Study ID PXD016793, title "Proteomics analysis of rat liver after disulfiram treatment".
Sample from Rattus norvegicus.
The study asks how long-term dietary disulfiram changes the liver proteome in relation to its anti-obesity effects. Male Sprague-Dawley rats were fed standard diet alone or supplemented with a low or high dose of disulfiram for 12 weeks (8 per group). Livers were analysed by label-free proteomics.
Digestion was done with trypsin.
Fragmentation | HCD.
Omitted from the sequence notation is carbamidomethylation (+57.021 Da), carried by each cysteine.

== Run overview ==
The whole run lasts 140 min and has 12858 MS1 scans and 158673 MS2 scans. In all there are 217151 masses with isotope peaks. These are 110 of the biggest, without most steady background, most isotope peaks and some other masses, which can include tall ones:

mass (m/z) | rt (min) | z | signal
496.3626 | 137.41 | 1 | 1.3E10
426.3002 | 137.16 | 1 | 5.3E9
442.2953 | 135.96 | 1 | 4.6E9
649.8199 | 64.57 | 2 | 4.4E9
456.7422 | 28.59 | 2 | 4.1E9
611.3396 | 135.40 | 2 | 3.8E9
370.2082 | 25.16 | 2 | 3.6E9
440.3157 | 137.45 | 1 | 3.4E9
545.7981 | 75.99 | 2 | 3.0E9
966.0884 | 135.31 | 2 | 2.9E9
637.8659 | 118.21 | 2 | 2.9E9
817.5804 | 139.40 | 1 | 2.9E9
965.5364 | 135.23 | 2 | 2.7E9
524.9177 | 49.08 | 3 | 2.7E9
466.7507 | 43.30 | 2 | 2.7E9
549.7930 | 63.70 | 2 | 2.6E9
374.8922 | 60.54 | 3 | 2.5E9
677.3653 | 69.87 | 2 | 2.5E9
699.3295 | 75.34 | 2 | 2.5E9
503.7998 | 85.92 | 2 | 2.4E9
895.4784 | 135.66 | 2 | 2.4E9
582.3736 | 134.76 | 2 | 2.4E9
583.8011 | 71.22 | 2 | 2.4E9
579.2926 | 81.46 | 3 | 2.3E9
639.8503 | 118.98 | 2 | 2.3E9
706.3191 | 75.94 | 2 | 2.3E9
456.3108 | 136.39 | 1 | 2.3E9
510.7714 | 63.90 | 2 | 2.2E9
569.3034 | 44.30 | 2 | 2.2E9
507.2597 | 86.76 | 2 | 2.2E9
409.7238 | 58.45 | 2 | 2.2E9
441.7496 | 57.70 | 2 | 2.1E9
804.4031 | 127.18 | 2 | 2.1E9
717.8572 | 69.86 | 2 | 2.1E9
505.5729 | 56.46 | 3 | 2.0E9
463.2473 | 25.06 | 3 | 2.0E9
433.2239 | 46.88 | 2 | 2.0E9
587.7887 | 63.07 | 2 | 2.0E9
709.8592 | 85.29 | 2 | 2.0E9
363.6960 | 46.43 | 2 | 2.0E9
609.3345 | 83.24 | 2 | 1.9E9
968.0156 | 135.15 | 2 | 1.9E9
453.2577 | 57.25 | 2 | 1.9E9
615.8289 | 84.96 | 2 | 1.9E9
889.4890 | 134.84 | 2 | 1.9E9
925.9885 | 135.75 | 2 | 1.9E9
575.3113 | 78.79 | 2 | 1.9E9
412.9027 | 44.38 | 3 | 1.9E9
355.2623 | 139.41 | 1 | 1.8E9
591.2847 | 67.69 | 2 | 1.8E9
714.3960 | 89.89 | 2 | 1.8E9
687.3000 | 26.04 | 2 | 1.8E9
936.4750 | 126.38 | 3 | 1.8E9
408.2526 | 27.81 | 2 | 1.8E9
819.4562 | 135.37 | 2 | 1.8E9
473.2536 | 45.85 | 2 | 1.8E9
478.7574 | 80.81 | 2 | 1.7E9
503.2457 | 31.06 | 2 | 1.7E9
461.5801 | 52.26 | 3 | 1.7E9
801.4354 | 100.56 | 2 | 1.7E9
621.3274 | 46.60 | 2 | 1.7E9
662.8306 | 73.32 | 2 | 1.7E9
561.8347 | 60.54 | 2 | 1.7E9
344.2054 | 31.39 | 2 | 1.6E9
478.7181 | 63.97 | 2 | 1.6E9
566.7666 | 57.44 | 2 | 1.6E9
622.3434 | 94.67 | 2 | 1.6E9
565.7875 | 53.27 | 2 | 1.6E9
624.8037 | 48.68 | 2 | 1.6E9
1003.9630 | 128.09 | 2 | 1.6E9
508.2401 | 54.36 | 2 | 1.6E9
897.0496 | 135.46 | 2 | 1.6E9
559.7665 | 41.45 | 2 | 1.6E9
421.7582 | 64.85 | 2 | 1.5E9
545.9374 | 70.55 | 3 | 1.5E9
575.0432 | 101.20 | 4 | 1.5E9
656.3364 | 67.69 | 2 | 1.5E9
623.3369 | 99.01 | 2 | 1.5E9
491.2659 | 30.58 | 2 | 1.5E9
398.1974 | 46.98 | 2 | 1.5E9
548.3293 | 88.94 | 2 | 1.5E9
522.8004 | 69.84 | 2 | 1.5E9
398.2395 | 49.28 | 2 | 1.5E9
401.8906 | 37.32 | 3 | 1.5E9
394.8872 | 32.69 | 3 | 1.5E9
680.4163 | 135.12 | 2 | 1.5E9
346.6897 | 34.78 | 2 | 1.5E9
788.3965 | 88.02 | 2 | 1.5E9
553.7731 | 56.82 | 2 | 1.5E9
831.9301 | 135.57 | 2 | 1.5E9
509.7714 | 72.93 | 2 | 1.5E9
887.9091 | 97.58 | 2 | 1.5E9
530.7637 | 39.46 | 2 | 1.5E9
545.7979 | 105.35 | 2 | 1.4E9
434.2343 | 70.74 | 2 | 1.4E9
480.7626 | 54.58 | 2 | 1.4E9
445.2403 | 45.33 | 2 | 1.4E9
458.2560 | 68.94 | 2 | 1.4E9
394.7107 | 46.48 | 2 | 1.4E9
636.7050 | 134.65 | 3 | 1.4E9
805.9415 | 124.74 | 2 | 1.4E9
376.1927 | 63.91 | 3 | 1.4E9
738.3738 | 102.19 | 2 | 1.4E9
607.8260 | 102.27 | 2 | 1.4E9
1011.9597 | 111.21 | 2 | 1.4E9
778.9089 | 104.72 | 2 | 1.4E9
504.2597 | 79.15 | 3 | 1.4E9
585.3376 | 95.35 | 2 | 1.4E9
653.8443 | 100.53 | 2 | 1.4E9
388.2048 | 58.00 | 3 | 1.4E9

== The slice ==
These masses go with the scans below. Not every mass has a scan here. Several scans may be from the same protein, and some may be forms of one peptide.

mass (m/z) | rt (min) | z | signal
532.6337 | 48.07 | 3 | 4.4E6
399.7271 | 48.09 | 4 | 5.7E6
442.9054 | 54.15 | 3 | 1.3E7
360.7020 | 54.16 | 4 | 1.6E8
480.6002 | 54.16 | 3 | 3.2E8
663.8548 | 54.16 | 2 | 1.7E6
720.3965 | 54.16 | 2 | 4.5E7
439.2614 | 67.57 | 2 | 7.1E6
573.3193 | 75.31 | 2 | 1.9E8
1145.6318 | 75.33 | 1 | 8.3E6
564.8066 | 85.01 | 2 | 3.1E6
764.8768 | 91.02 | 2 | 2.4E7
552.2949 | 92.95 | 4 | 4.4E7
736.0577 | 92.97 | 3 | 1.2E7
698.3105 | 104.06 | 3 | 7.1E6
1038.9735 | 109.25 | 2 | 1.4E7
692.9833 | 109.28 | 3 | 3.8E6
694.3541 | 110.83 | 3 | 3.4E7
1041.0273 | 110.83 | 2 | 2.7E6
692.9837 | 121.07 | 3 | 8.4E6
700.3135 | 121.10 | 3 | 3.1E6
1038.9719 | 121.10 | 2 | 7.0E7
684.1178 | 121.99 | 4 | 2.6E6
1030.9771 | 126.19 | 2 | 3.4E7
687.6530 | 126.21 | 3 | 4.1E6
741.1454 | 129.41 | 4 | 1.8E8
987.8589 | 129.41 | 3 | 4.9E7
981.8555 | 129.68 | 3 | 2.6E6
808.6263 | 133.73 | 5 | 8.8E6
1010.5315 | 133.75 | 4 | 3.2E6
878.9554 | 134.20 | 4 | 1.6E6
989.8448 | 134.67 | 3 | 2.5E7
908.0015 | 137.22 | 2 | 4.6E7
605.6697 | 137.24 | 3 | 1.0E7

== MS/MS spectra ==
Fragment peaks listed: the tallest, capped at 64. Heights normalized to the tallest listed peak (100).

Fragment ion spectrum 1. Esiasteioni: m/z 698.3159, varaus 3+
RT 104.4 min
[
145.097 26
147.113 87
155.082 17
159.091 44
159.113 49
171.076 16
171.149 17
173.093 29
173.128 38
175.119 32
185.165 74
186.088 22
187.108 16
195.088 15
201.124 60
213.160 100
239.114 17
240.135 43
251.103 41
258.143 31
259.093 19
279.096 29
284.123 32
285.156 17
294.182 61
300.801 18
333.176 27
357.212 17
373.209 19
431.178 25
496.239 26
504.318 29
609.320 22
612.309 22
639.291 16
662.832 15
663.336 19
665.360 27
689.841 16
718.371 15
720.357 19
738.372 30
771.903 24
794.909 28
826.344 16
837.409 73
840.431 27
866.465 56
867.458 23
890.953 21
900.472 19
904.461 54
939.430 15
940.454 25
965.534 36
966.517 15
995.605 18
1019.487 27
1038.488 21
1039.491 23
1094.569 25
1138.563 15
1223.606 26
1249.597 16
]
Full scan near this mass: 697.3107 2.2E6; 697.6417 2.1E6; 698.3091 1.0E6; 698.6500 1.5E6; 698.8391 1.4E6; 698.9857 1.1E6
Hits:
* M[+15.9949]SQYLENM[+15.9949]NIGDTIEFR	90%
Assigned peaks:
| m/z | ion |
|---|---|
| 175.119 | y1 |
| 665.360 | y5 |
| 837.409 | y7 |
| 639.291 | b5 |
| 171.076 | b2-CH4SO |

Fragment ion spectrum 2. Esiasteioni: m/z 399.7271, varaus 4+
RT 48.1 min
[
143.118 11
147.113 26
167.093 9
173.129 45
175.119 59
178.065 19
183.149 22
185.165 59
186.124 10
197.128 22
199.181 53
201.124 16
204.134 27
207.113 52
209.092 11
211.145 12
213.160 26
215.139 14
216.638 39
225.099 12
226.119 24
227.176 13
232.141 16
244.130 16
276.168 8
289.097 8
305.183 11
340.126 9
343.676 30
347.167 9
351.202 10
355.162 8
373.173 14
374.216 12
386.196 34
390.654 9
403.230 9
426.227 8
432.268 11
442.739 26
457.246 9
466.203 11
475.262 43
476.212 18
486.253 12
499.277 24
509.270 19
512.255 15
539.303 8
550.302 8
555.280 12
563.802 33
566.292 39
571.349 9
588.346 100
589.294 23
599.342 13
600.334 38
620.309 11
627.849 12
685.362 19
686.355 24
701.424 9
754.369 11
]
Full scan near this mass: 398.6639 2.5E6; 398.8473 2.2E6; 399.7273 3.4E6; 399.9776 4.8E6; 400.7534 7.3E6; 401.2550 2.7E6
Hits:
* LIDKEIISHDTRR	99%
Assigned peaks:
| m/z | ion |
|---|---|
| 175.119 | y1 |
| 432.268 | y3 |
| 216.638 | y3 2+ |
| 386.196 | y6 2+ |
| 442.739 | y7 2+ |
| 499.277 | y8 2+ |
| 563.802 | y9 2+ |
| 627.849 | y10 2+ |
| 685.362 | y11 2+ |
| 457.246 | y11 3+ |
| 227.176 | b2 |
| 599.342 | b5 |
| 199.181 | a2 |
| 571.349 | a5 |
| 340.126 | int SHD |
| 355.162 | int DKE-H2O |
| 373.173 | int DKE |
| 486.253 | int IDKE |

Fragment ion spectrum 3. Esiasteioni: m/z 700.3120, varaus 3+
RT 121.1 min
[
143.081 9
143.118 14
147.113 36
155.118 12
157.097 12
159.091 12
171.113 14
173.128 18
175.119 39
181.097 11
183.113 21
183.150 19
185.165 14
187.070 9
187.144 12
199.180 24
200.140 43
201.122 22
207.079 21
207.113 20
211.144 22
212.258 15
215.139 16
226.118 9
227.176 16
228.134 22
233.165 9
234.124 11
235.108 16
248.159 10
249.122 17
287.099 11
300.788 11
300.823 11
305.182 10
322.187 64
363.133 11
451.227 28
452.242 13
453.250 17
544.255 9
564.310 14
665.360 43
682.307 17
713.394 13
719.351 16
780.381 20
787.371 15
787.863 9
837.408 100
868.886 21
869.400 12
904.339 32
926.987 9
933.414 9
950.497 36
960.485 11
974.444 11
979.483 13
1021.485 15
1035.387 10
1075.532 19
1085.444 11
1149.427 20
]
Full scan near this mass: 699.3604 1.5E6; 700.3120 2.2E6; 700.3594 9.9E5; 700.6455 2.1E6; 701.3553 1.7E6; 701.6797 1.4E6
Compared with scan 1, the neutral mass is about 5.99 Da heavier. The peaks in common include that scan's y1, y5 and y7.
Hits:
* M[+15.9949]SQYLENMNIGDTIEFR plus a sodium ion in place of a proton (+21.982 Da), site not determined	90%
Assigned peaks:
| m/z | ion |
|---|---|
| 175.119 | y1 |
| 322.187 | y2 |
| 451.227 | y3 |
| 226.118 | y3 2+ |
| 564.310 | y4 |
| 665.360 | y5 |
| 780.381 | y6 |
| 837.408 | y7 |
| 950.497 | y8 |
| 787.371 | y13 2+ |
| 868.886 | y14 2+ |
| 363.133 | b3 |
| 904.339 | b7 |
| 1035.387 | b8 |
| 1149.427 | b9 |
| 207.079 | a2 |

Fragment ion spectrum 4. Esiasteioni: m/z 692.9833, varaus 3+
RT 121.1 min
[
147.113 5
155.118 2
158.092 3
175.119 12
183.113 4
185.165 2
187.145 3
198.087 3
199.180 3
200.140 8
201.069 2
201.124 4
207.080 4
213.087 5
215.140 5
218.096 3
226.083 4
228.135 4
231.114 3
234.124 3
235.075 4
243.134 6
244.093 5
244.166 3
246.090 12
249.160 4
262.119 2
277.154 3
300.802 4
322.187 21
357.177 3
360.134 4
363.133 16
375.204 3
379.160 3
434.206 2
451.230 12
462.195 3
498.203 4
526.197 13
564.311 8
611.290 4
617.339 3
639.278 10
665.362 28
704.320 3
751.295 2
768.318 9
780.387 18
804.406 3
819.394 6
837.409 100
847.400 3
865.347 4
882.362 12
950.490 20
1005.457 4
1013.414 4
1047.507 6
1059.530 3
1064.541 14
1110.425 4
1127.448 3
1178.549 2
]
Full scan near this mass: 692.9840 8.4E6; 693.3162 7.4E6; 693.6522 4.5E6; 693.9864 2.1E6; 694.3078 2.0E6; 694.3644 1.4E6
Compared with scan 1, the neutral mass is about 16.00 Da lighter. Shared peaks include scan 1's b5, y1, y5 and y7.
Hits:
* M[+15.9949]SQYLENMNIGDTIEFR	99%
Assigned peaks:
| m/z | ion |
|---|---|
| 175.119 | y1 |
| 322.187 | y2 |
| 451.230 | y3 |
| 564.311 | y4 |
| 665.362 | y5 |
| 780.387 | y6 |
| 837.409 | y7 |
| 950.490 | y8 |
| 1064.541 | y9 |
| 235.075 | b2 |
| 363.133 | b3 |
| 526.197 | b4 |
| 639.278 | b5 |
| 768.318 | b6 |
| 882.362 | b7 |
| 1013.414 | b8 |
| 1127.448 | b9 |
| 158.092 | y1-NH3 |
| 434.206 | y3-NH3 |
| 819.394 | y7-H2O |
| 1047.507 | y9-NH3 |
| 1178.549 | y10-NH3 |
| 462.195 | b4-CH4SO |
| 704.320 | b6-CH4SO |
| 751.295 | b6-NH3 |
| 865.347 | b7-NH3 |
| 1110.425 | b9-NH3 |
| 207.080 | a2 |
| 498.203 | a4 |
| 187.145 | int TI-CO |
| 200.140 | int NI-CO |
| 215.140 | int TI |
| 218.096 | int NM-CO |
| 226.083 | int EN-H2O |
| 228.135 | int NI |
| 243.134 | int LE |
| 244.093 | int EN |
| 246.090 | int NM |
| 249.160 | int YL-CO |
| 277.154 | int YL |
| 357.177 | int LEN |
| 360.134 | int NMN |
| 379.160 | int SQY |

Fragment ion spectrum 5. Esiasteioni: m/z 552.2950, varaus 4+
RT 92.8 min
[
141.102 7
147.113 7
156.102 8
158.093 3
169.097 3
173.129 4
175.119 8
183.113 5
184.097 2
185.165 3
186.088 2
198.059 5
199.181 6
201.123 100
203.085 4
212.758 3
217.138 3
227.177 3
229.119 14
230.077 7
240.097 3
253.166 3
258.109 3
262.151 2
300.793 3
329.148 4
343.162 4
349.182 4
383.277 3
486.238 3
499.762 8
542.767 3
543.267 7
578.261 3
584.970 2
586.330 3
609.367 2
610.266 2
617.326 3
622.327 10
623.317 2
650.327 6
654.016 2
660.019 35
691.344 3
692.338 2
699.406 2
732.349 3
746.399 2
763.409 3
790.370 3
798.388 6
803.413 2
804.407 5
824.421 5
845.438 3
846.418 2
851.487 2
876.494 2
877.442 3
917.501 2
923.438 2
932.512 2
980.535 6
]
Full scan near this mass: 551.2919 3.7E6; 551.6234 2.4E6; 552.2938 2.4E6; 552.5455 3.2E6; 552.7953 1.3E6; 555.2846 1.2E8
Hits:
* DILLRPELEELRNEHSSR	90%
Assigned peaks:
| m/z | ion |
|---|---|
| 175.119 | y1 |
| 262.151 | y2 |
| 349.182 | y3 |
| 486.238 | y4 |
| 499.762 | y8 2+ |
| 798.388 | y13 2+ |
| 622.327 | y15 3+ |
| 660.019 | y16 3+ |
| 229.119 | b2 |
| 158.093 | y1-NH3 |
| 201.123 | a2 |
| 199.181 | int IL-CO |
| 227.177 | int IL |
| 383.277 | int LLR |

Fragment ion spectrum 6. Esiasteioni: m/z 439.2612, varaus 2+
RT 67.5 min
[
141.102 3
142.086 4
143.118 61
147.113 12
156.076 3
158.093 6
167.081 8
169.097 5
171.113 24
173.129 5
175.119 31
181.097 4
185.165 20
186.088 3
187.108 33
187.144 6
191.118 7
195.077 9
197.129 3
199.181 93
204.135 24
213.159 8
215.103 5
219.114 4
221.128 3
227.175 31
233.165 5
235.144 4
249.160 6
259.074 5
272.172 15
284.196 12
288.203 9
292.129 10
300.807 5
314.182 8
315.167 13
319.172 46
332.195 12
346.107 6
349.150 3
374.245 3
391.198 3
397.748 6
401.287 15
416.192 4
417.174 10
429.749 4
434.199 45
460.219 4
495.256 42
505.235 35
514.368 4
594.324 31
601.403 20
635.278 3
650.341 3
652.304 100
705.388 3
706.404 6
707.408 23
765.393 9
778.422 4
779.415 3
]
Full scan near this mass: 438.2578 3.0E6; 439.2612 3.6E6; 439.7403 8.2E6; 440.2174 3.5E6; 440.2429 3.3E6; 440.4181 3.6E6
Hits:
* GLLVYQGK	99%
Assigned peaks:
| m/z | ion |
|---|---|
| 147.113 | y1 |
| 204.135 | y2 |
| 332.195 | y3 |
| 495.256 | y4 |
| 594.324 | y5 |
| 707.408 | y6 |
| 171.113 | b2 |
| 284.196 | b3 |
| 187.108 | y2-NH3 |
| 314.182 | y3-H2O |
| 315.167 | y3-NH3 |
| 143.118 | a2 |
| 349.150 | int YQG |
| 391.198 | int VYQ |

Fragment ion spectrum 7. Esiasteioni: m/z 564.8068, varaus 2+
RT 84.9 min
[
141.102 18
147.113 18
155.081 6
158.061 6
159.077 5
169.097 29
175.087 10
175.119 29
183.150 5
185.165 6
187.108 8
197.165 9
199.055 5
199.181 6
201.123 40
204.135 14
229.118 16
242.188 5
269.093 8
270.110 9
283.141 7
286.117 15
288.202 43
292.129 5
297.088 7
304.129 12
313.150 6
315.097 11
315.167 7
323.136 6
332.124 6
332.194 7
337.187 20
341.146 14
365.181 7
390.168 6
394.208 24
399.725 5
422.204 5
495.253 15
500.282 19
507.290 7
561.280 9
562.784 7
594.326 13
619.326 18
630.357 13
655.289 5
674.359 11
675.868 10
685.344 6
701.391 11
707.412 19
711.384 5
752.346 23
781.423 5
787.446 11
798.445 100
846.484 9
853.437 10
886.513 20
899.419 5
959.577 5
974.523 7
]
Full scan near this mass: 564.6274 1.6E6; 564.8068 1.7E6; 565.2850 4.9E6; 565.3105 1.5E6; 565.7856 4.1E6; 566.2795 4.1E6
Hits:
* GPN[-17.0265]GLLVYQGK	40%
Assigned peaks:
| m/z | ion |
|---|---|
| 147.113 | y1 |
| 204.135 | y2 |
| 332.194 | y3 |
| 495.253 | y4 |
| 594.326 | y5 |
| 707.412 | y6 |
| 974.523 | y9 |
| 155.081 | b2 |
| 422.204 | b5 |
| 187.108 | y2-NH3 |
| 315.167 | y3-NH3 |
| 394.208 | a5 |

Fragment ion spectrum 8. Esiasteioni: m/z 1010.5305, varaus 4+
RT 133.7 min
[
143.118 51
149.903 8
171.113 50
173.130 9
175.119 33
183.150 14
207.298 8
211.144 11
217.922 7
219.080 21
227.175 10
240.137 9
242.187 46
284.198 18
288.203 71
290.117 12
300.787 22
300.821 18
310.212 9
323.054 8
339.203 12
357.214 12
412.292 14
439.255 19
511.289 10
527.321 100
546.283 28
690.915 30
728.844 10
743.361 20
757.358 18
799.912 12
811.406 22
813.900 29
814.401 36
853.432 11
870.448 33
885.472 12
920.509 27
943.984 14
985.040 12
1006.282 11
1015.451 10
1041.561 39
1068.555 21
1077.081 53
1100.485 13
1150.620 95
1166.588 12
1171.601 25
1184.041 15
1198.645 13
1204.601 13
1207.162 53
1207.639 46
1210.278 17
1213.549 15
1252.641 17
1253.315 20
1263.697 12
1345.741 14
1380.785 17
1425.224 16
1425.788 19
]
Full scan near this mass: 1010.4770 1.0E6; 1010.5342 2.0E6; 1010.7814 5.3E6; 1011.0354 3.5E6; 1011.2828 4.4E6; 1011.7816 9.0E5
Hits:
* AVLKDPNDHTVCYLLFANQSEKDILLRPELEELR	99%
Assigned peaks:
| m/z | ion |
|---|---|
| 175.119 | y1 |
| 288.203 | y2 |
| 546.283 | y4 |
| 885.472 | y7 |
| 1041.561 | y8 |
| 690.915 | y11 2+ |
| 920.509 | y15 2+ |
| 1077.081 | y18 2+ |
| 1150.620 | y19 2+ |
| 1207.162 | y20 2+ |
| 1263.697 | y21 2+ |
| 1425.224 | y23 2+ |
| 1171.601 | y29 3+ |
| 1252.641 | y31 3+ |
| 171.113 | b2 |
| 284.198 | b3 |
| 412.292 | b4 |
| 527.321 | b5 |
| 853.432 | b8 |
| 757.358 | b13 2+ |
| 813.900 | b14 2+ |
| 870.448 | b15 2+ |
| 943.984 | b16 2+ |
| 1068.555 | y18-NH3 2+ |
| 1198.645 | y20-NH3 2+ |
| 143.118 | a2 |
| 1006.282 | p-NH3 4+ |
| 227.175 | int LL |
| 242.187 | int LK |
| 357.214 | int LKD |
| 814.401 | b14 2+ isotope |

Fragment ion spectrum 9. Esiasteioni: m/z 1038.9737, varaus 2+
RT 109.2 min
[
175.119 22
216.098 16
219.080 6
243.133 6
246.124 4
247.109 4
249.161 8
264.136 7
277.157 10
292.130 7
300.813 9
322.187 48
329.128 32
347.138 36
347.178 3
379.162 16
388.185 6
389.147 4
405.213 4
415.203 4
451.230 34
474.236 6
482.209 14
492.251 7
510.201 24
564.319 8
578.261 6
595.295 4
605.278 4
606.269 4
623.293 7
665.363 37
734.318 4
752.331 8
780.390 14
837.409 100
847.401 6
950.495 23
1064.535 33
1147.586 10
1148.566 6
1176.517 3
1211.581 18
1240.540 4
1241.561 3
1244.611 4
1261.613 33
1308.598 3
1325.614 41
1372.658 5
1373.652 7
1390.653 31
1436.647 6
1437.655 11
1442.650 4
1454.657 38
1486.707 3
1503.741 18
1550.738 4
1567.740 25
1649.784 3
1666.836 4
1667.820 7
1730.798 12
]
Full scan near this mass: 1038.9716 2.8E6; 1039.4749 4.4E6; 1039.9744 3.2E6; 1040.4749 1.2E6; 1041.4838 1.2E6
Same neutral mass as scan 4, at another charge, but 12 min earlier. A modification may sit on another residue here, which would move the fragments between the two sites. The peaks in common include that scan's y2, y3, y4, y5, y6, y7, y8 and y9.
Hits:
* MSQYLENM[+15.9949]NIGDTIEFR	99%
Assigned peaks:
| m/z | ion |
|---|---|
| 175.119 | y1 |
| 322.187 | y2 |
| 451.230 | y3 |
| 564.319 | y4 |
| 665.363 | y5 |
| 780.390 | y6 |
| 837.409 | y7 |
| 950.495 | y8 |
| 1064.535 | y9 |
| 1211.581 | y10 |
| 1325.614 | y11 |
| 1454.657 | y12 |
| 1567.740 | y13 |
| 1730.798 | y14 |
| 219.080 | b2 |
| 347.138 | b3 |
| 510.201 | b4 |
| 752.331 | b6 |
| 1240.540 | b10 |
| 1261.613 | y11-CH4SO |
| 1308.598 | y11-NH3 |
| 1390.653 | y12-CH4SO |
| 1436.647 | y12-H2O |
| 1503.741 | y13-CH4SO |
| 329.128 | b3-H2O |
| 605.278 | b5-H2O |
| 734.318 | b6-H2O |
| 482.209 | a4 |
| 216.098 | int SQ |
| 243.133 | int LE |
| 249.161 | int YL-CO |
| 264.136 | int QY-CO |
| 277.157 | int YL |
| 292.130 | int QY |
| 379.162 | int SQY |
| 405.213 | int QYL |

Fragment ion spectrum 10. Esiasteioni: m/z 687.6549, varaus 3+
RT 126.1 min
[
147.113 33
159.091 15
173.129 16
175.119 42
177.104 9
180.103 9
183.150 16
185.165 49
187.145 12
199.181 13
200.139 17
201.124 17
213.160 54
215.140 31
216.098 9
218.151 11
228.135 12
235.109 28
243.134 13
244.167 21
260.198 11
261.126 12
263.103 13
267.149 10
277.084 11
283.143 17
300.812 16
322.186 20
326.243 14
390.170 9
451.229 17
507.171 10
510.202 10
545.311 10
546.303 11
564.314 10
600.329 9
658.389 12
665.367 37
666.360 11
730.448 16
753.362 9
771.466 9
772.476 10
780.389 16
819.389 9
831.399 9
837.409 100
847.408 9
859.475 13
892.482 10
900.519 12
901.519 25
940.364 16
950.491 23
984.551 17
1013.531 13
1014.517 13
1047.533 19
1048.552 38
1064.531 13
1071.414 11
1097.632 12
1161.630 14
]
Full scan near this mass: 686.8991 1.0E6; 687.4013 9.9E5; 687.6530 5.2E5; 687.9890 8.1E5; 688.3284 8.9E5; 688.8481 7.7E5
Against scan 4, the neutral mass is about 15.99 Da lighter. Shared peaks include that scan's y2, y3, y4, y5, y6, y7, y8 and y9. Shifted by that mass: scan 4's b4 to 510.202.
Hits:
* MSQYLENMNIGDTIEFR	99%
Assigned peaks:
| m/z | ion |
|---|---|
| 175.119 | y1 |
| 322.186 | y2 |
| 451.229 | y3 |
| 564.314 | y4 |
| 665.367 | y5 |
| 780.389 | y6 |
| 837.409 | y7 |
| 950.491 | y8 |
| 1064.531 | y9 |
| 510.202 | b4 |
| 546.303 | y4-H2O |

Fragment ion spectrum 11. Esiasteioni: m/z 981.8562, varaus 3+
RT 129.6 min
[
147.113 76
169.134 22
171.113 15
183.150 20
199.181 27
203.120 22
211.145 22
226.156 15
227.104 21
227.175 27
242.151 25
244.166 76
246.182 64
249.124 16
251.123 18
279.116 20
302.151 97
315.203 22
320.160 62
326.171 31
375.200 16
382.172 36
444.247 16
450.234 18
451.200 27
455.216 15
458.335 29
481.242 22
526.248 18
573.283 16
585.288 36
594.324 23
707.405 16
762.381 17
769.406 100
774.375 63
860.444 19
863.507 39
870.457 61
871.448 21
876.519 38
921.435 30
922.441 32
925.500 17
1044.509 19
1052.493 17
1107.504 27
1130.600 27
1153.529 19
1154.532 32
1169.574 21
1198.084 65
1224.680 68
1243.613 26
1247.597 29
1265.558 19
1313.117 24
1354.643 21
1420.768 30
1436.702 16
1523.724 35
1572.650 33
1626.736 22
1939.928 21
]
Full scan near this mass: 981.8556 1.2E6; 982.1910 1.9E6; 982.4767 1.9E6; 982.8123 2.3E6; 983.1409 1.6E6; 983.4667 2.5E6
Hits:
* ID[-18.0106]GNLVIRPYTPVSSDDDKGFVDLVVK	35%
Assigned peaks:
| m/z | ion |
|---|---|
| 147.113 | y1 |
| 246.182 | y2 |
| 458.335 | y4 |
| 876.519 | y8 |
| 762.381 | y14 2+ |
| 860.444 | y16 2+ |
| 382.172 | b4 |
| 594.324 | b6 |
| 707.405 | b7 |
| 863.507 | b8 |
| 1224.680 | b11 |
| 1939.928 | b18 |
| 1243.613 | b23 2+ |

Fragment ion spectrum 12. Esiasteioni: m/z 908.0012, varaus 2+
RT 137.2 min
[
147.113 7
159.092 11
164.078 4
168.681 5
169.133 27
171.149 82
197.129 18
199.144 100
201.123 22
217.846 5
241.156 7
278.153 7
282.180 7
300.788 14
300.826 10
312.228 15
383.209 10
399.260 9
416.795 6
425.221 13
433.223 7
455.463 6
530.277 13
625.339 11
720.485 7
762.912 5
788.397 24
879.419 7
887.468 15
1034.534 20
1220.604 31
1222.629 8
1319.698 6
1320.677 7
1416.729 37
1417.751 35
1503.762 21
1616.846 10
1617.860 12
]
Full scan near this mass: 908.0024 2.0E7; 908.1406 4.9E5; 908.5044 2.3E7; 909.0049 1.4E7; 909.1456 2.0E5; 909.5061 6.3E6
Hits:
* VVLSPVWFVYSLFMK	99%
Assigned peaks:
| m/z | ion |
|---|---|
| 147.113 | y1 |
| 278.153 | y2 |
| 425.221 | y3 |
| 625.339 | y5 |
| 788.397 | y6 |
| 887.468 | y7 |
| 1034.534 | y8 |
| 1220.604 | y9 |
| 1319.698 | y10 |
| 1416.729 | y11 |
| 1503.762 | y12 |
| 1616.846 | y13 |
| 199.144 | b2 |
| 312.228 | b3 |
| 399.260 | b4 |
| 171.149 | a2 |
| 169.133 | int PV-CO |
| 197.129 | int PV |
| 201.123 | int LS |
| 383.209 | int PVW |
| 433.223 | int VWF |
| 530.277 | int PVWF |
| 159.092 | Imm-W |
| 1617.860 | y13 isotope |

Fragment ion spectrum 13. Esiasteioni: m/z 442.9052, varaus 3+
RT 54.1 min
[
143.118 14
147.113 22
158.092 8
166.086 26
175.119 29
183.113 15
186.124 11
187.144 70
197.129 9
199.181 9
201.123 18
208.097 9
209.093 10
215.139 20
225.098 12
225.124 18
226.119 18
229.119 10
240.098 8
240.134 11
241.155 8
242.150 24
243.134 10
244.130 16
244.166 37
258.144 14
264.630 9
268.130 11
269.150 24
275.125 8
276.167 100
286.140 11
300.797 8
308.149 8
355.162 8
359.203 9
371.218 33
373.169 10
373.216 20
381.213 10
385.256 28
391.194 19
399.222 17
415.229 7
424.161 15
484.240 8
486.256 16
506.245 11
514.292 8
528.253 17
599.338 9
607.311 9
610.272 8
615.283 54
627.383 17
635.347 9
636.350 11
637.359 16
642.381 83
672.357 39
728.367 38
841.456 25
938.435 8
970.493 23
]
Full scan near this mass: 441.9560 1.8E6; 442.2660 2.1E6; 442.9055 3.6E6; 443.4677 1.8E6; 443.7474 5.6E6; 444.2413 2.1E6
Hits:
* IDKEIISHDTR	99%
Assigned peaks:
| m/z | ion |
|---|---|
| 175.119 | y1 |
| 276.167 | y2 |
| 391.194 | y3 |
| 528.253 | y4 |
| 264.630 | y4 2+ |
| 615.283 | y5 |
| 308.149 | y5 2+ |
| 728.367 | y6 |
| 841.456 | y7 |
| 970.493 | y8 |
| 607.311 | y10 2+ |
| 229.119 | b2 |
| 486.256 | b4 |
| 599.338 | b5 |
| 158.092 | y1-NH3 |
| 201.123 | a2 |
| 355.162 | int DKE-H2O |
| 373.169 | int DKE |

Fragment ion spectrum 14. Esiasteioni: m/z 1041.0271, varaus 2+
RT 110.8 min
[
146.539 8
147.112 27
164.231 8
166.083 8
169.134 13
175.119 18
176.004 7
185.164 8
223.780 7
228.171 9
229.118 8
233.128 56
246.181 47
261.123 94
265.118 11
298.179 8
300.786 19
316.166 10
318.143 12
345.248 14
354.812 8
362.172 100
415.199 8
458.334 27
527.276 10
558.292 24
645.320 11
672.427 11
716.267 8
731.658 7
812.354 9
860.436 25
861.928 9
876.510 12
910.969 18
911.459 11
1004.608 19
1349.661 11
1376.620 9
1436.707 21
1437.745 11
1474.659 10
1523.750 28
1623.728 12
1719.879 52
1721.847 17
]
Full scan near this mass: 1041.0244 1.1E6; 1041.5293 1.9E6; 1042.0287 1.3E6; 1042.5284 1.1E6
Hits:
* PYTPVSSDDDKGFVDLVVK	99%
Assigned peaks:
| m/z | ion |
|---|---|
| 147.112 | y1 |
| 246.181 | y2 |
| 345.248 | y3 |
| 458.334 | y4 |
| 672.427 | y6 |
| 876.510 | y8 |
| 1004.608 | y9 |
| 1436.707 | y13 |
| 1523.750 | y14 |
| 1719.879 | y16 |
| 860.436 | y16 2+ |
| 910.969 | y17 2+ |
| 261.123 | b2 |
| 362.172 | b3 |
| 558.292 | b5 |
| 645.320 | b6 |
| 1623.728 | b15 |
| 812.354 | b15 2+ |
| 228.171 | y2-H2O |
| 233.128 | a2 |
| 229.118 | int DL |
| 265.118 | int YT |

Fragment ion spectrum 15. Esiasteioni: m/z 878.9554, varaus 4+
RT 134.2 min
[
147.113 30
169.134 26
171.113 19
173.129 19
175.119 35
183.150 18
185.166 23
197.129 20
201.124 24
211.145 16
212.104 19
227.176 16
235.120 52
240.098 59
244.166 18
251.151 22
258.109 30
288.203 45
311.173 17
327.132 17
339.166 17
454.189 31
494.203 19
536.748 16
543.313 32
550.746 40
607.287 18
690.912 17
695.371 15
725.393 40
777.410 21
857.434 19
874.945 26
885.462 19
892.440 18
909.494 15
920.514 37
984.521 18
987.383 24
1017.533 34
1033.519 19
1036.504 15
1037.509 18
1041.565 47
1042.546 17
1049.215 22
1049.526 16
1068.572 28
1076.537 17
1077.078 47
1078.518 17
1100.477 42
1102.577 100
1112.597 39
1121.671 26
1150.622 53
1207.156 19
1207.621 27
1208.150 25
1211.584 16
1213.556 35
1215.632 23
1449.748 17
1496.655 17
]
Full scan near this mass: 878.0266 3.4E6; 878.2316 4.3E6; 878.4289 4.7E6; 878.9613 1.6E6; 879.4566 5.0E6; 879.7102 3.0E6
Compared with scan 8, the neutral mass is about 526.30 Da lighter. Shared peaks include that scan's y2, y7, y8, y11 2+, y15 2+, y18 2+, y19 2+ and y20 2+. Shifted by that mass, divided by the ion's charge: that scan's b8 to 327.132 (b3 here), b13 2+ to 494.203 (b8 2+ here), b14 2+ to 550.746 (b9 2+ here), b15 2+ to 607.287 (b10 2+ here).
Hits:
* PNDHTVCYLLFANQSEKDILLRPELEELR	90%
Assigned peaks:
| m/z | ion |
|---|---|
| 175.119 | y1 |
| 288.203 | y2 |
| 885.462 | y7 |
| 1041.565 | y8 |
| 690.912 | y11 2+ |
| 920.514 | y15 2+ |
| 1077.078 | y18 2+ |
| 1150.622 | y19 2+ |
| 1207.156 | y20 2+ |
| 212.104 | b2 |
| 327.132 | b3 |
| 987.383 | b8 |
| 494.203 | b8 2+ |
| 1100.477 | b9 |
| 550.746 | b9 2+ |
| 1213.556 | b10 |
| 607.287 | b10 2+ |
| 1068.572 | y18-NH3 2+ |

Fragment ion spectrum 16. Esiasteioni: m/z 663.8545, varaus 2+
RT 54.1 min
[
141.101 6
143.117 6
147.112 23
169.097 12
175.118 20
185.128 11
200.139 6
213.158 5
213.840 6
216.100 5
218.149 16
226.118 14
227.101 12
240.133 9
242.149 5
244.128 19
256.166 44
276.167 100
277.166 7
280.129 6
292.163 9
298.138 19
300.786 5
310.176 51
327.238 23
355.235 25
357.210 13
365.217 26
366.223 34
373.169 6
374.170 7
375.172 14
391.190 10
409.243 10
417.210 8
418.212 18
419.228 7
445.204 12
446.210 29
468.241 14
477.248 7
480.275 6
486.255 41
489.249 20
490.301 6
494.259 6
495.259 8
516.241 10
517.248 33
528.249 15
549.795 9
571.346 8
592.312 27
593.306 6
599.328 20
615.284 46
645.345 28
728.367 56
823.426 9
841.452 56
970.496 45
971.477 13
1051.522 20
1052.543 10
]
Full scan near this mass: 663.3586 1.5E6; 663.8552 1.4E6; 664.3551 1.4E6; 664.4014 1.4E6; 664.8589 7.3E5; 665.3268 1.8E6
The same neutral mass as scan 13, in a different charge state and at about the same time. Recurring here: that scan's y1, y2, y3, y4, y5, y6, y7 and y8.
Hits:
* IDKEIISHDTR	99%
Assigned peaks:
| m/z | ion |
|---|---|
| 175.118 | y1 |
| 276.167 | y2 |
| 391.190 | y3 |
| 528.249 | y4 |
| 615.284 | y5 |
| 728.367 | y6 |
| 841.452 | y7 |
| 970.496 | y8 |
| 549.795 | y9 2+ |
| 357.210 | b3 |
| 486.255 | b4 |
| 1051.522 | b9 |
| 374.170 | y3-NH3 |
| 823.426 | y7-H2O |
| 468.241 | b4-H2O |
| 373.169 | int DKE |

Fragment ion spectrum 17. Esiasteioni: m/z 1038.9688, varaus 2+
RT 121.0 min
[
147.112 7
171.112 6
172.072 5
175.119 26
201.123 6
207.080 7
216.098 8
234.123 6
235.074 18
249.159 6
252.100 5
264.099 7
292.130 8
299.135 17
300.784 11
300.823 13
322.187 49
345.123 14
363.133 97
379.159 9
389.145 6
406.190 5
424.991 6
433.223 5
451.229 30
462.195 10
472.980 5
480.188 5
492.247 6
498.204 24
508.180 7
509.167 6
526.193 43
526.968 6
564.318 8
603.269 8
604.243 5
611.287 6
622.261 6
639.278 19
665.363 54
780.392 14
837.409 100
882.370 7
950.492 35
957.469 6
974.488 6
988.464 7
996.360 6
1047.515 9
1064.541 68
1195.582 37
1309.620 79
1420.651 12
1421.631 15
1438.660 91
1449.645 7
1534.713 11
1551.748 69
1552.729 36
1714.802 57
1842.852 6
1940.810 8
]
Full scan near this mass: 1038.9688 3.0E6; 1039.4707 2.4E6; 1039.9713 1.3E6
The same neutral mass as scan 4, in a different charge state and at about the same time. The peaks in common include that scan's y2, y3, y4, y5, y6, y7, y8 and y9.
Hits:
* M[+15.9949]SQYLENMNIGDTIEFR	99%
Assigned peaks:
| m/z | ion |
|---|---|
| 175.119 | y1 |
| 322.187 | y2 |
| 451.229 | y3 |
| 564.318 | y4 |
| 665.363 | y5 |
| 780.392 | y6 |
| 837.409 | y7 |
| 950.492 | y8 |
| 1064.541 | y9 |
| 1195.582 | y10 |
| 1309.620 | y11 |
| 1438.660 | y12 |
| 1551.748 | y13 |
| 1714.802 | y14 |
| 1842.852 | y15 |
| 235.074 | b2 |
| 363.133 | b3 |
| 526.193 | b4 |
| 639.278 | b5 |
| 882.370 | b7 |
| 433.223 | y3-H2O |
| 1047.515 | y9-NH3 |
| 1420.651 | y12-H2O |
| 1421.631 | y12-NH3 |
| 1534.713 | y13-NH3 |
| 299.135 | b3-CH4SO |
| 345.123 | b3-H2O |
| 462.195 | b4-CH4SO |
| 508.180 | b4-H2O |
| 509.167 | b4-NH3 |
| 622.261 | b5-NH3 |
| 207.080 | a2 |
| 498.204 | a4 |
| 611.287 | a5 |
| 171.112 | int IG |
| 216.098 | int SQ |
| 292.130 | int QY |
| 379.159 | int SQY |
| 492.247 | int SQYL |

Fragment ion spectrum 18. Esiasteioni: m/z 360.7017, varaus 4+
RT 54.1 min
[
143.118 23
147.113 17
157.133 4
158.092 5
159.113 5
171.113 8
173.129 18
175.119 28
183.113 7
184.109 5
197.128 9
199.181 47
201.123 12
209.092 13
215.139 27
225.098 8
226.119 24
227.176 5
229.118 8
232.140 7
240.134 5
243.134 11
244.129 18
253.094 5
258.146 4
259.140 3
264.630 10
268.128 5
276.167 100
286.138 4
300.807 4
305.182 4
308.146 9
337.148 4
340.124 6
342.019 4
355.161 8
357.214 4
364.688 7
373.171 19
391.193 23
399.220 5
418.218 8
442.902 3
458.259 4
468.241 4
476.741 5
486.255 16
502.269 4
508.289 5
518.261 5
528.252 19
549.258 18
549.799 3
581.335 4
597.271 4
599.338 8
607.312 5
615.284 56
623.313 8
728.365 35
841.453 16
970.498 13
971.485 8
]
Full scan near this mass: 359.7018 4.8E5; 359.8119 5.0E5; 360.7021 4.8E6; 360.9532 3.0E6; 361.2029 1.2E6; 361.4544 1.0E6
Relative to scan 16, the neutral mass is about 113.08 Da heavier. The two peak together, so the shorter may have broken off the longer in the ion source. Shared peaks include that scan's y2, y3, y4, y5, y6, y7, y8 and y9 2+. Moved by the same mass: that scan's b4 to 599.338 (b5 here).
Hits:
* LIDKEIISHDTR	99%
Assigned peaks:
| m/z | ion |
|---|---|
| 175.119 | y1 |
| 276.167 | y2 |
| 391.193 | y3 |
| 528.252 | y4 |
| 264.630 | y4 2+ |
| 615.284 | y5 |
| 308.146 | y5 2+ |
| 728.365 | y6 |
| 364.688 | y6 2+ |
| 841.453 | y7 |
| 970.498 | y8 |
| 549.799 | y9 2+ |
| 607.312 | y10 2+ |
| 442.902 | y11 3+ |
| 227.176 | b2 |
| 599.338 | b5 |
| 158.092 | y1-NH3 |
| 259.140 | y2-NH3 |
| 597.271 | y5-H2O |
| 476.741 | y8-H2O 2+ |
| 581.335 | b5-H2O |
| 199.181 | a2 |
| 173.129 | int IS-CO |
| 183.113 | int IS-H2O |
| 201.123 | int IS |
| 215.139 | int EI-CO |
| 225.098 | int SH |
| 229.118 | int ID |
| 240.134 | int KE-H2O |
| 243.134 | int EI |
| 244.129 | int DK |
| 253.094 | int HD |
| 258.146 | int KE |
| 340.124 | int SHD |
| 355.161 | int DKE-H2O |
| 357.214 | int IDK |
| 373.171 | int DKE |
| 486.255 | int IDKE |

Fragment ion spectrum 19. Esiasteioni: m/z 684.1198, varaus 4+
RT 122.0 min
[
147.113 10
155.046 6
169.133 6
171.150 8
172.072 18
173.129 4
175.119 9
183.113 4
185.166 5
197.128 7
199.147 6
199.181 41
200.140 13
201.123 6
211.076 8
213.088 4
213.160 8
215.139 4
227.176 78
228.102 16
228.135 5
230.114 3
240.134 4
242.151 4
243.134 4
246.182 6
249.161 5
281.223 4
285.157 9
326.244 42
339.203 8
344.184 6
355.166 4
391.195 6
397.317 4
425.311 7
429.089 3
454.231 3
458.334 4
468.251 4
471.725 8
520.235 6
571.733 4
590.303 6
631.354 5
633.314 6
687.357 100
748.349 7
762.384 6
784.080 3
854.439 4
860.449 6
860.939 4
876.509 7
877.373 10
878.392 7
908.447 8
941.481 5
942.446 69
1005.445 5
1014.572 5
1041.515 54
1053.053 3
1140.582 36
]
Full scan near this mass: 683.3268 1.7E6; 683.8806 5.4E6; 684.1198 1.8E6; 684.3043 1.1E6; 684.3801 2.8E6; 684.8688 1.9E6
Relative to scan 14, the neutral mass is about 652.41 Da heavier. Recurring here: that scan's y1, y2, y4, y8 and y16 2+. Moved by the same mass: scan 14's b3 to 1014.572 (b9 here).
Hits:
* GNLVIRPYTPVSSDDDKGFVDLVVK	90%
Assigned peaks:
| m/z | ion |
|---|---|
| 147.113 | y1 |
| 246.182 | y2 |
| 173.129 | y3 2+ |
| 458.334 | y4 |
| 876.509 | y8 |
| 762.384 | y14 2+ |
| 860.449 | y16 2+ |
| 784.080 | y21 3+ |
| 172.072 | b2 |
| 285.157 | b3 |
| 1014.572 | b9 |
| 155.046 | b2-NH3 |

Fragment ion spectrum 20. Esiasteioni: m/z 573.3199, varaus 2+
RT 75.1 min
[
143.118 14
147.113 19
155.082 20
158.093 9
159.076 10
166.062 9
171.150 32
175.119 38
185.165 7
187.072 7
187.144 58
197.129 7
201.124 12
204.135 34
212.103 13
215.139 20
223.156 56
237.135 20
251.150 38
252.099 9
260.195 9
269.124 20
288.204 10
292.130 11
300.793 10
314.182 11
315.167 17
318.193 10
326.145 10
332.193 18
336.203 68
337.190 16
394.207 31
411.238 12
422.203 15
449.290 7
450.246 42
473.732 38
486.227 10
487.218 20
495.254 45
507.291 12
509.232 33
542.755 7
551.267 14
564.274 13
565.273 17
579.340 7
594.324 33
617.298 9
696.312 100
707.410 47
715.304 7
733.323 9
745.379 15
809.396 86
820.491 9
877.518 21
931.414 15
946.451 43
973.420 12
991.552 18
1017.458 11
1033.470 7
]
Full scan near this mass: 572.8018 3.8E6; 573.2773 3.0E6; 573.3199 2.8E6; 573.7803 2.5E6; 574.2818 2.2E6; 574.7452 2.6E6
Relative to scan 6, the neutral mass is about 268.12 Da heavier. Recurring here: scan 6's y1, y2, y3, y4, y5 and y6.
Hits:
* GPNGLLVYQGK	99%
Assigned peaks:
| m/z | ion |
|---|---|
| 147.113 | y1 |
| 204.135 | y2 |
| 332.193 | y3 |
| 495.254 | y4 |
| 594.324 | y5 |
| 707.410 | y6 |
| 820.491 | y7 |
| 877.518 | y8 |
| 991.552 | y9 |
| 155.082 | b2 |
| 269.124 | b3 |
| 326.145 | b4 |
| 314.182 | y3-H2O |
| 315.167 | y3-NH3 |
| 252.099 | b3-NH3 |
| 422.203 | b5-NH3 |
Apparently also in the isolation window: VVHIMDFQR (2+, m/z 572.80): y1 175.119, b3 336.203, b4 449.290, y3 450.246, y4 565.273, y5 696.312, y6 809.396, y7 946.451

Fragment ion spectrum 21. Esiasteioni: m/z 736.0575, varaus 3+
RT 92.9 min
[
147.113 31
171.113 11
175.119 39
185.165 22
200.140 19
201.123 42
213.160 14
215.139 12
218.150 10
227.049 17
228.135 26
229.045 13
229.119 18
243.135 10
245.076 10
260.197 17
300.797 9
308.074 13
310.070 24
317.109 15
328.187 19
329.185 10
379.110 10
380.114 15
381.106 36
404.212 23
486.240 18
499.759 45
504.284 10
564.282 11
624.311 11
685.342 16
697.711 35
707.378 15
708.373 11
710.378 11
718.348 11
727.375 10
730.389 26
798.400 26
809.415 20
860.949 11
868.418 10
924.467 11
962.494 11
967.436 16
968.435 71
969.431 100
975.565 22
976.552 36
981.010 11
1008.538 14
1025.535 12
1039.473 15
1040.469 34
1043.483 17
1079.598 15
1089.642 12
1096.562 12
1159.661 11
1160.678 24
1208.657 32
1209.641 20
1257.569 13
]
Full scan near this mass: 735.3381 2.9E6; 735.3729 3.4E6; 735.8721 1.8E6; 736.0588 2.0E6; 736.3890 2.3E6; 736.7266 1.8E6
The same neutral mass as scan 5, at another charge and at about the same time. Shared peaks include that scan's b2, y1, y4, y8 2+ and y13 2+.
Hits:
* DILLRPELEELRNEHSSR	90%
Assigned peaks:
| m/z | ion |
|---|---|
| 175.119 | y1 |
| 486.240 | y4 |
| 499.759 | y8 2+ |
| 564.282 | y9 2+ |
| 685.342 | y11 2+ |
| 798.400 | y13 2+ |
| 697.711 | y17 3+ |
| 229.119 | b2 |
| 1079.598 | b9 |
| 1208.657 | b10 |
| 860.949 | b14 2+ |
| 868.418 | y7-NH3 |
| 924.467 | y15-NH3 2+ |
| 981.010 | y16-NH3 2+ |
| 201.123 | a2 |
| 730.389 | p-NH3 3+ |

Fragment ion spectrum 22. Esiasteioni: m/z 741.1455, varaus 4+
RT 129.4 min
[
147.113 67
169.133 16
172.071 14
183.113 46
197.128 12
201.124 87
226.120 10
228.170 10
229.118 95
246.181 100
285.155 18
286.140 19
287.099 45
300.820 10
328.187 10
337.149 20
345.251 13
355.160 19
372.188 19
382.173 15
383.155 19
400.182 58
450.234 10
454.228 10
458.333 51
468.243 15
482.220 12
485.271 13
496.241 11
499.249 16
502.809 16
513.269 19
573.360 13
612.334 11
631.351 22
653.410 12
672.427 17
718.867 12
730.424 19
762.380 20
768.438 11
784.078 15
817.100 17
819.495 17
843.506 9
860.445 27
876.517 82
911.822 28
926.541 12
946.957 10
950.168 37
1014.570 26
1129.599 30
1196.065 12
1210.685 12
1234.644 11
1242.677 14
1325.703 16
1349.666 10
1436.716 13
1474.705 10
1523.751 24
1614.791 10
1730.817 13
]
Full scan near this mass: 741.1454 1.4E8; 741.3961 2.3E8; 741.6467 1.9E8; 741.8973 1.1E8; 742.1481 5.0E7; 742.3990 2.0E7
Relative to scan 19, this peptide measures about 228.10 Da heavier. Recurring here: scan 19's y1, y2, y4, y8, y14 2+, y16 2+ and y21 3+. Shifted by that mass: scan 19's b2 to 400.182 (b4 here), b3 to 513.269 (b5 here), b9 to 1242.677 (b11 here).
Hits:
* IDGNLVIRPYTPVSSDDDKGFVDLVVK	99%
Assigned peaks:
| m/z | ion |
|---|---|
| 147.113 | y1 |
| 246.181 | y2 |
| 345.251 | y3 |
| 458.333 | y4 |
| 573.360 | y5 |
| 672.427 | y6 |
| 819.495 | y7 |
| 876.517 | y8 |
| 502.809 | y9 2+ |
| 1436.716 | y13 |
| 718.867 | y13 2+ |
| 1523.751 | y14 |
| 762.380 | y14 2+ |
| 860.445 | y16 2+ |
| 784.078 | y21 3+ |
| 817.100 | y22 3+ |
| 911.822 | y25 3+ |
| 950.168 | y26 3+ |
| 229.118 | b2 |
| 286.140 | b3 |
| 400.182 | b4 |
| 513.269 | b5 |
| 612.334 | b6 |
| 1242.677 | b11 |
| 228.170 | y2-H2O |
| 382.173 | b4-H2O |
| 383.155 | b4-NH3 |
| 496.241 | b5-NH3 |
| 201.124 | a2 |
| 372.188 | a4 |
| 485.271 | a5 |
| 169.133 | int PV-CO |
| 172.071 | int GN |
| 197.128 | int PV |
| 285.155 | int GNL |
| 287.099 | int DGN |
| 328.187 | int VDL |

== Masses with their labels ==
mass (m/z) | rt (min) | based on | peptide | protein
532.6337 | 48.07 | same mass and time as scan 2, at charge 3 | LIDKEIISHDTRR | Cyb5r3
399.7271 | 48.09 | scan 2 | LIDKEIISHDTRR | Cyb5r3
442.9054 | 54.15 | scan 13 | IDKEIISHDTR | Cyb5r3
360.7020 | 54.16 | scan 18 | LIDKEIISHDTR | Cyb5r3
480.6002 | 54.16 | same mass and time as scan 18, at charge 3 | LIDKEIISHDTR | Cyb5r3
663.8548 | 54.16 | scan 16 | IDKEIISHDTR | Cyb5r3
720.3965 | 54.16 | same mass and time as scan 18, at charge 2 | LIDKEIISHDTR | Cyb5r3
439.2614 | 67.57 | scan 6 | GLLVYQGK | Cyb5r3
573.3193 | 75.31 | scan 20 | GPNGLLVYQGK | Cyb5r3
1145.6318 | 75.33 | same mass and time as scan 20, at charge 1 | GPNGLLVYQGK | Cyb5r3
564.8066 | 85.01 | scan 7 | GPN[-17.0265]GLLVYQGK (only a guess) | Cyb5r3, if the peptide is right
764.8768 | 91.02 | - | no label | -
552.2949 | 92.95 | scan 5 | DILLRPELEELRNEHSSR | Cyb5r3
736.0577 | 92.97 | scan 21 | DILLRPELEELRNEHSSR | Cyb5r3
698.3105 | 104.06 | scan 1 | M[+15.9949]SQYLENM[+15.9949]NIGDTIEFR | Cyb5r3
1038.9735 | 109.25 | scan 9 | MSQYLENM[+15.9949]NIGDTIEFR | Cyb5r3
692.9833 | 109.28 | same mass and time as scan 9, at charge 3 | MSQYLENM[+15.9949]NIGDTIEFR | Cyb5r3
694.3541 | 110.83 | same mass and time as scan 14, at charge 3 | PYTPVSSDDDKGFVDLVVK | Cyb5r3
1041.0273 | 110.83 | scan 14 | PYTPVSSDDDKGFVDLVVK | Cyb5r3
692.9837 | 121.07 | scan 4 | M[+15.9949]SQYLENMNIGDTIEFR | Cyb5r3
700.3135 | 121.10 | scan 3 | M[+15.9949]SQYLENMNIGDTIEFR + a sodium ion in place of a proton (+21.982 Da) (site open) | Cyb5r3
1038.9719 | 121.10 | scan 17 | M[+15.9949]SQYLENMNIGDTIEFR | Cyb5r3
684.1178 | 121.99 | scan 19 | GNLVIRPYTPVSSDDDKGFVDLVVK | Cyb5r3
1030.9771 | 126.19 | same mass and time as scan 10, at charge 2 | MSQYLENMNIGDTIEFR | Cyb5r3
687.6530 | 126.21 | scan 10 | MSQYLENMNIGDTIEFR | Cyb5r3
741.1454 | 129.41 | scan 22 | IDGNLVIRPYTPVSSDDDKGFVDLVVK | Cyb5r3
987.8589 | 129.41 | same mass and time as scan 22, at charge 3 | IDGNLVIRPYTPVSSDDDKGFVDLVVK | Cyb5r3
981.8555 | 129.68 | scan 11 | ID[-18.0106]GNLVIRPYTPVSSDDDKGFVDLVVK (only a guess) | Cyb5r3, if the peptide is right
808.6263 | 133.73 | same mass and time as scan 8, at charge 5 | AVLKDPNDHTVCYLLFANQSEKDILLRPELEELR | Cyb5r3
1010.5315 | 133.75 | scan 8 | AVLKDPNDHTVCYLLFANQSEKDILLRPELEELR | Cyb5r3
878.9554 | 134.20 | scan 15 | PNDHTVCYLLFANQSEKDILLRPELEELR | Cyb5r3
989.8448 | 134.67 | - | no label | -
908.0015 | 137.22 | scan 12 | VVLSPVWFVYSLFMK | Cyb5r3
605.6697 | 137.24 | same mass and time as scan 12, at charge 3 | VVLSPVWFVYSLFMK | Cyb5r3

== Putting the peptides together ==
- Scans 1, 2, 3, 4, 5, 6, 8, 9, 10, 12, 13, 14, 15, 16, 17, 18, 19, 20, 21 and 22: 13 peptides of NADH-cytochrome b5 reductase 3 (Cyb5r3, P20070). These scans cover residues 11-25, 47-59, 85-111, 127-154 and 193-232 of its 301 residues. Scans 7 and 11 may belong here too.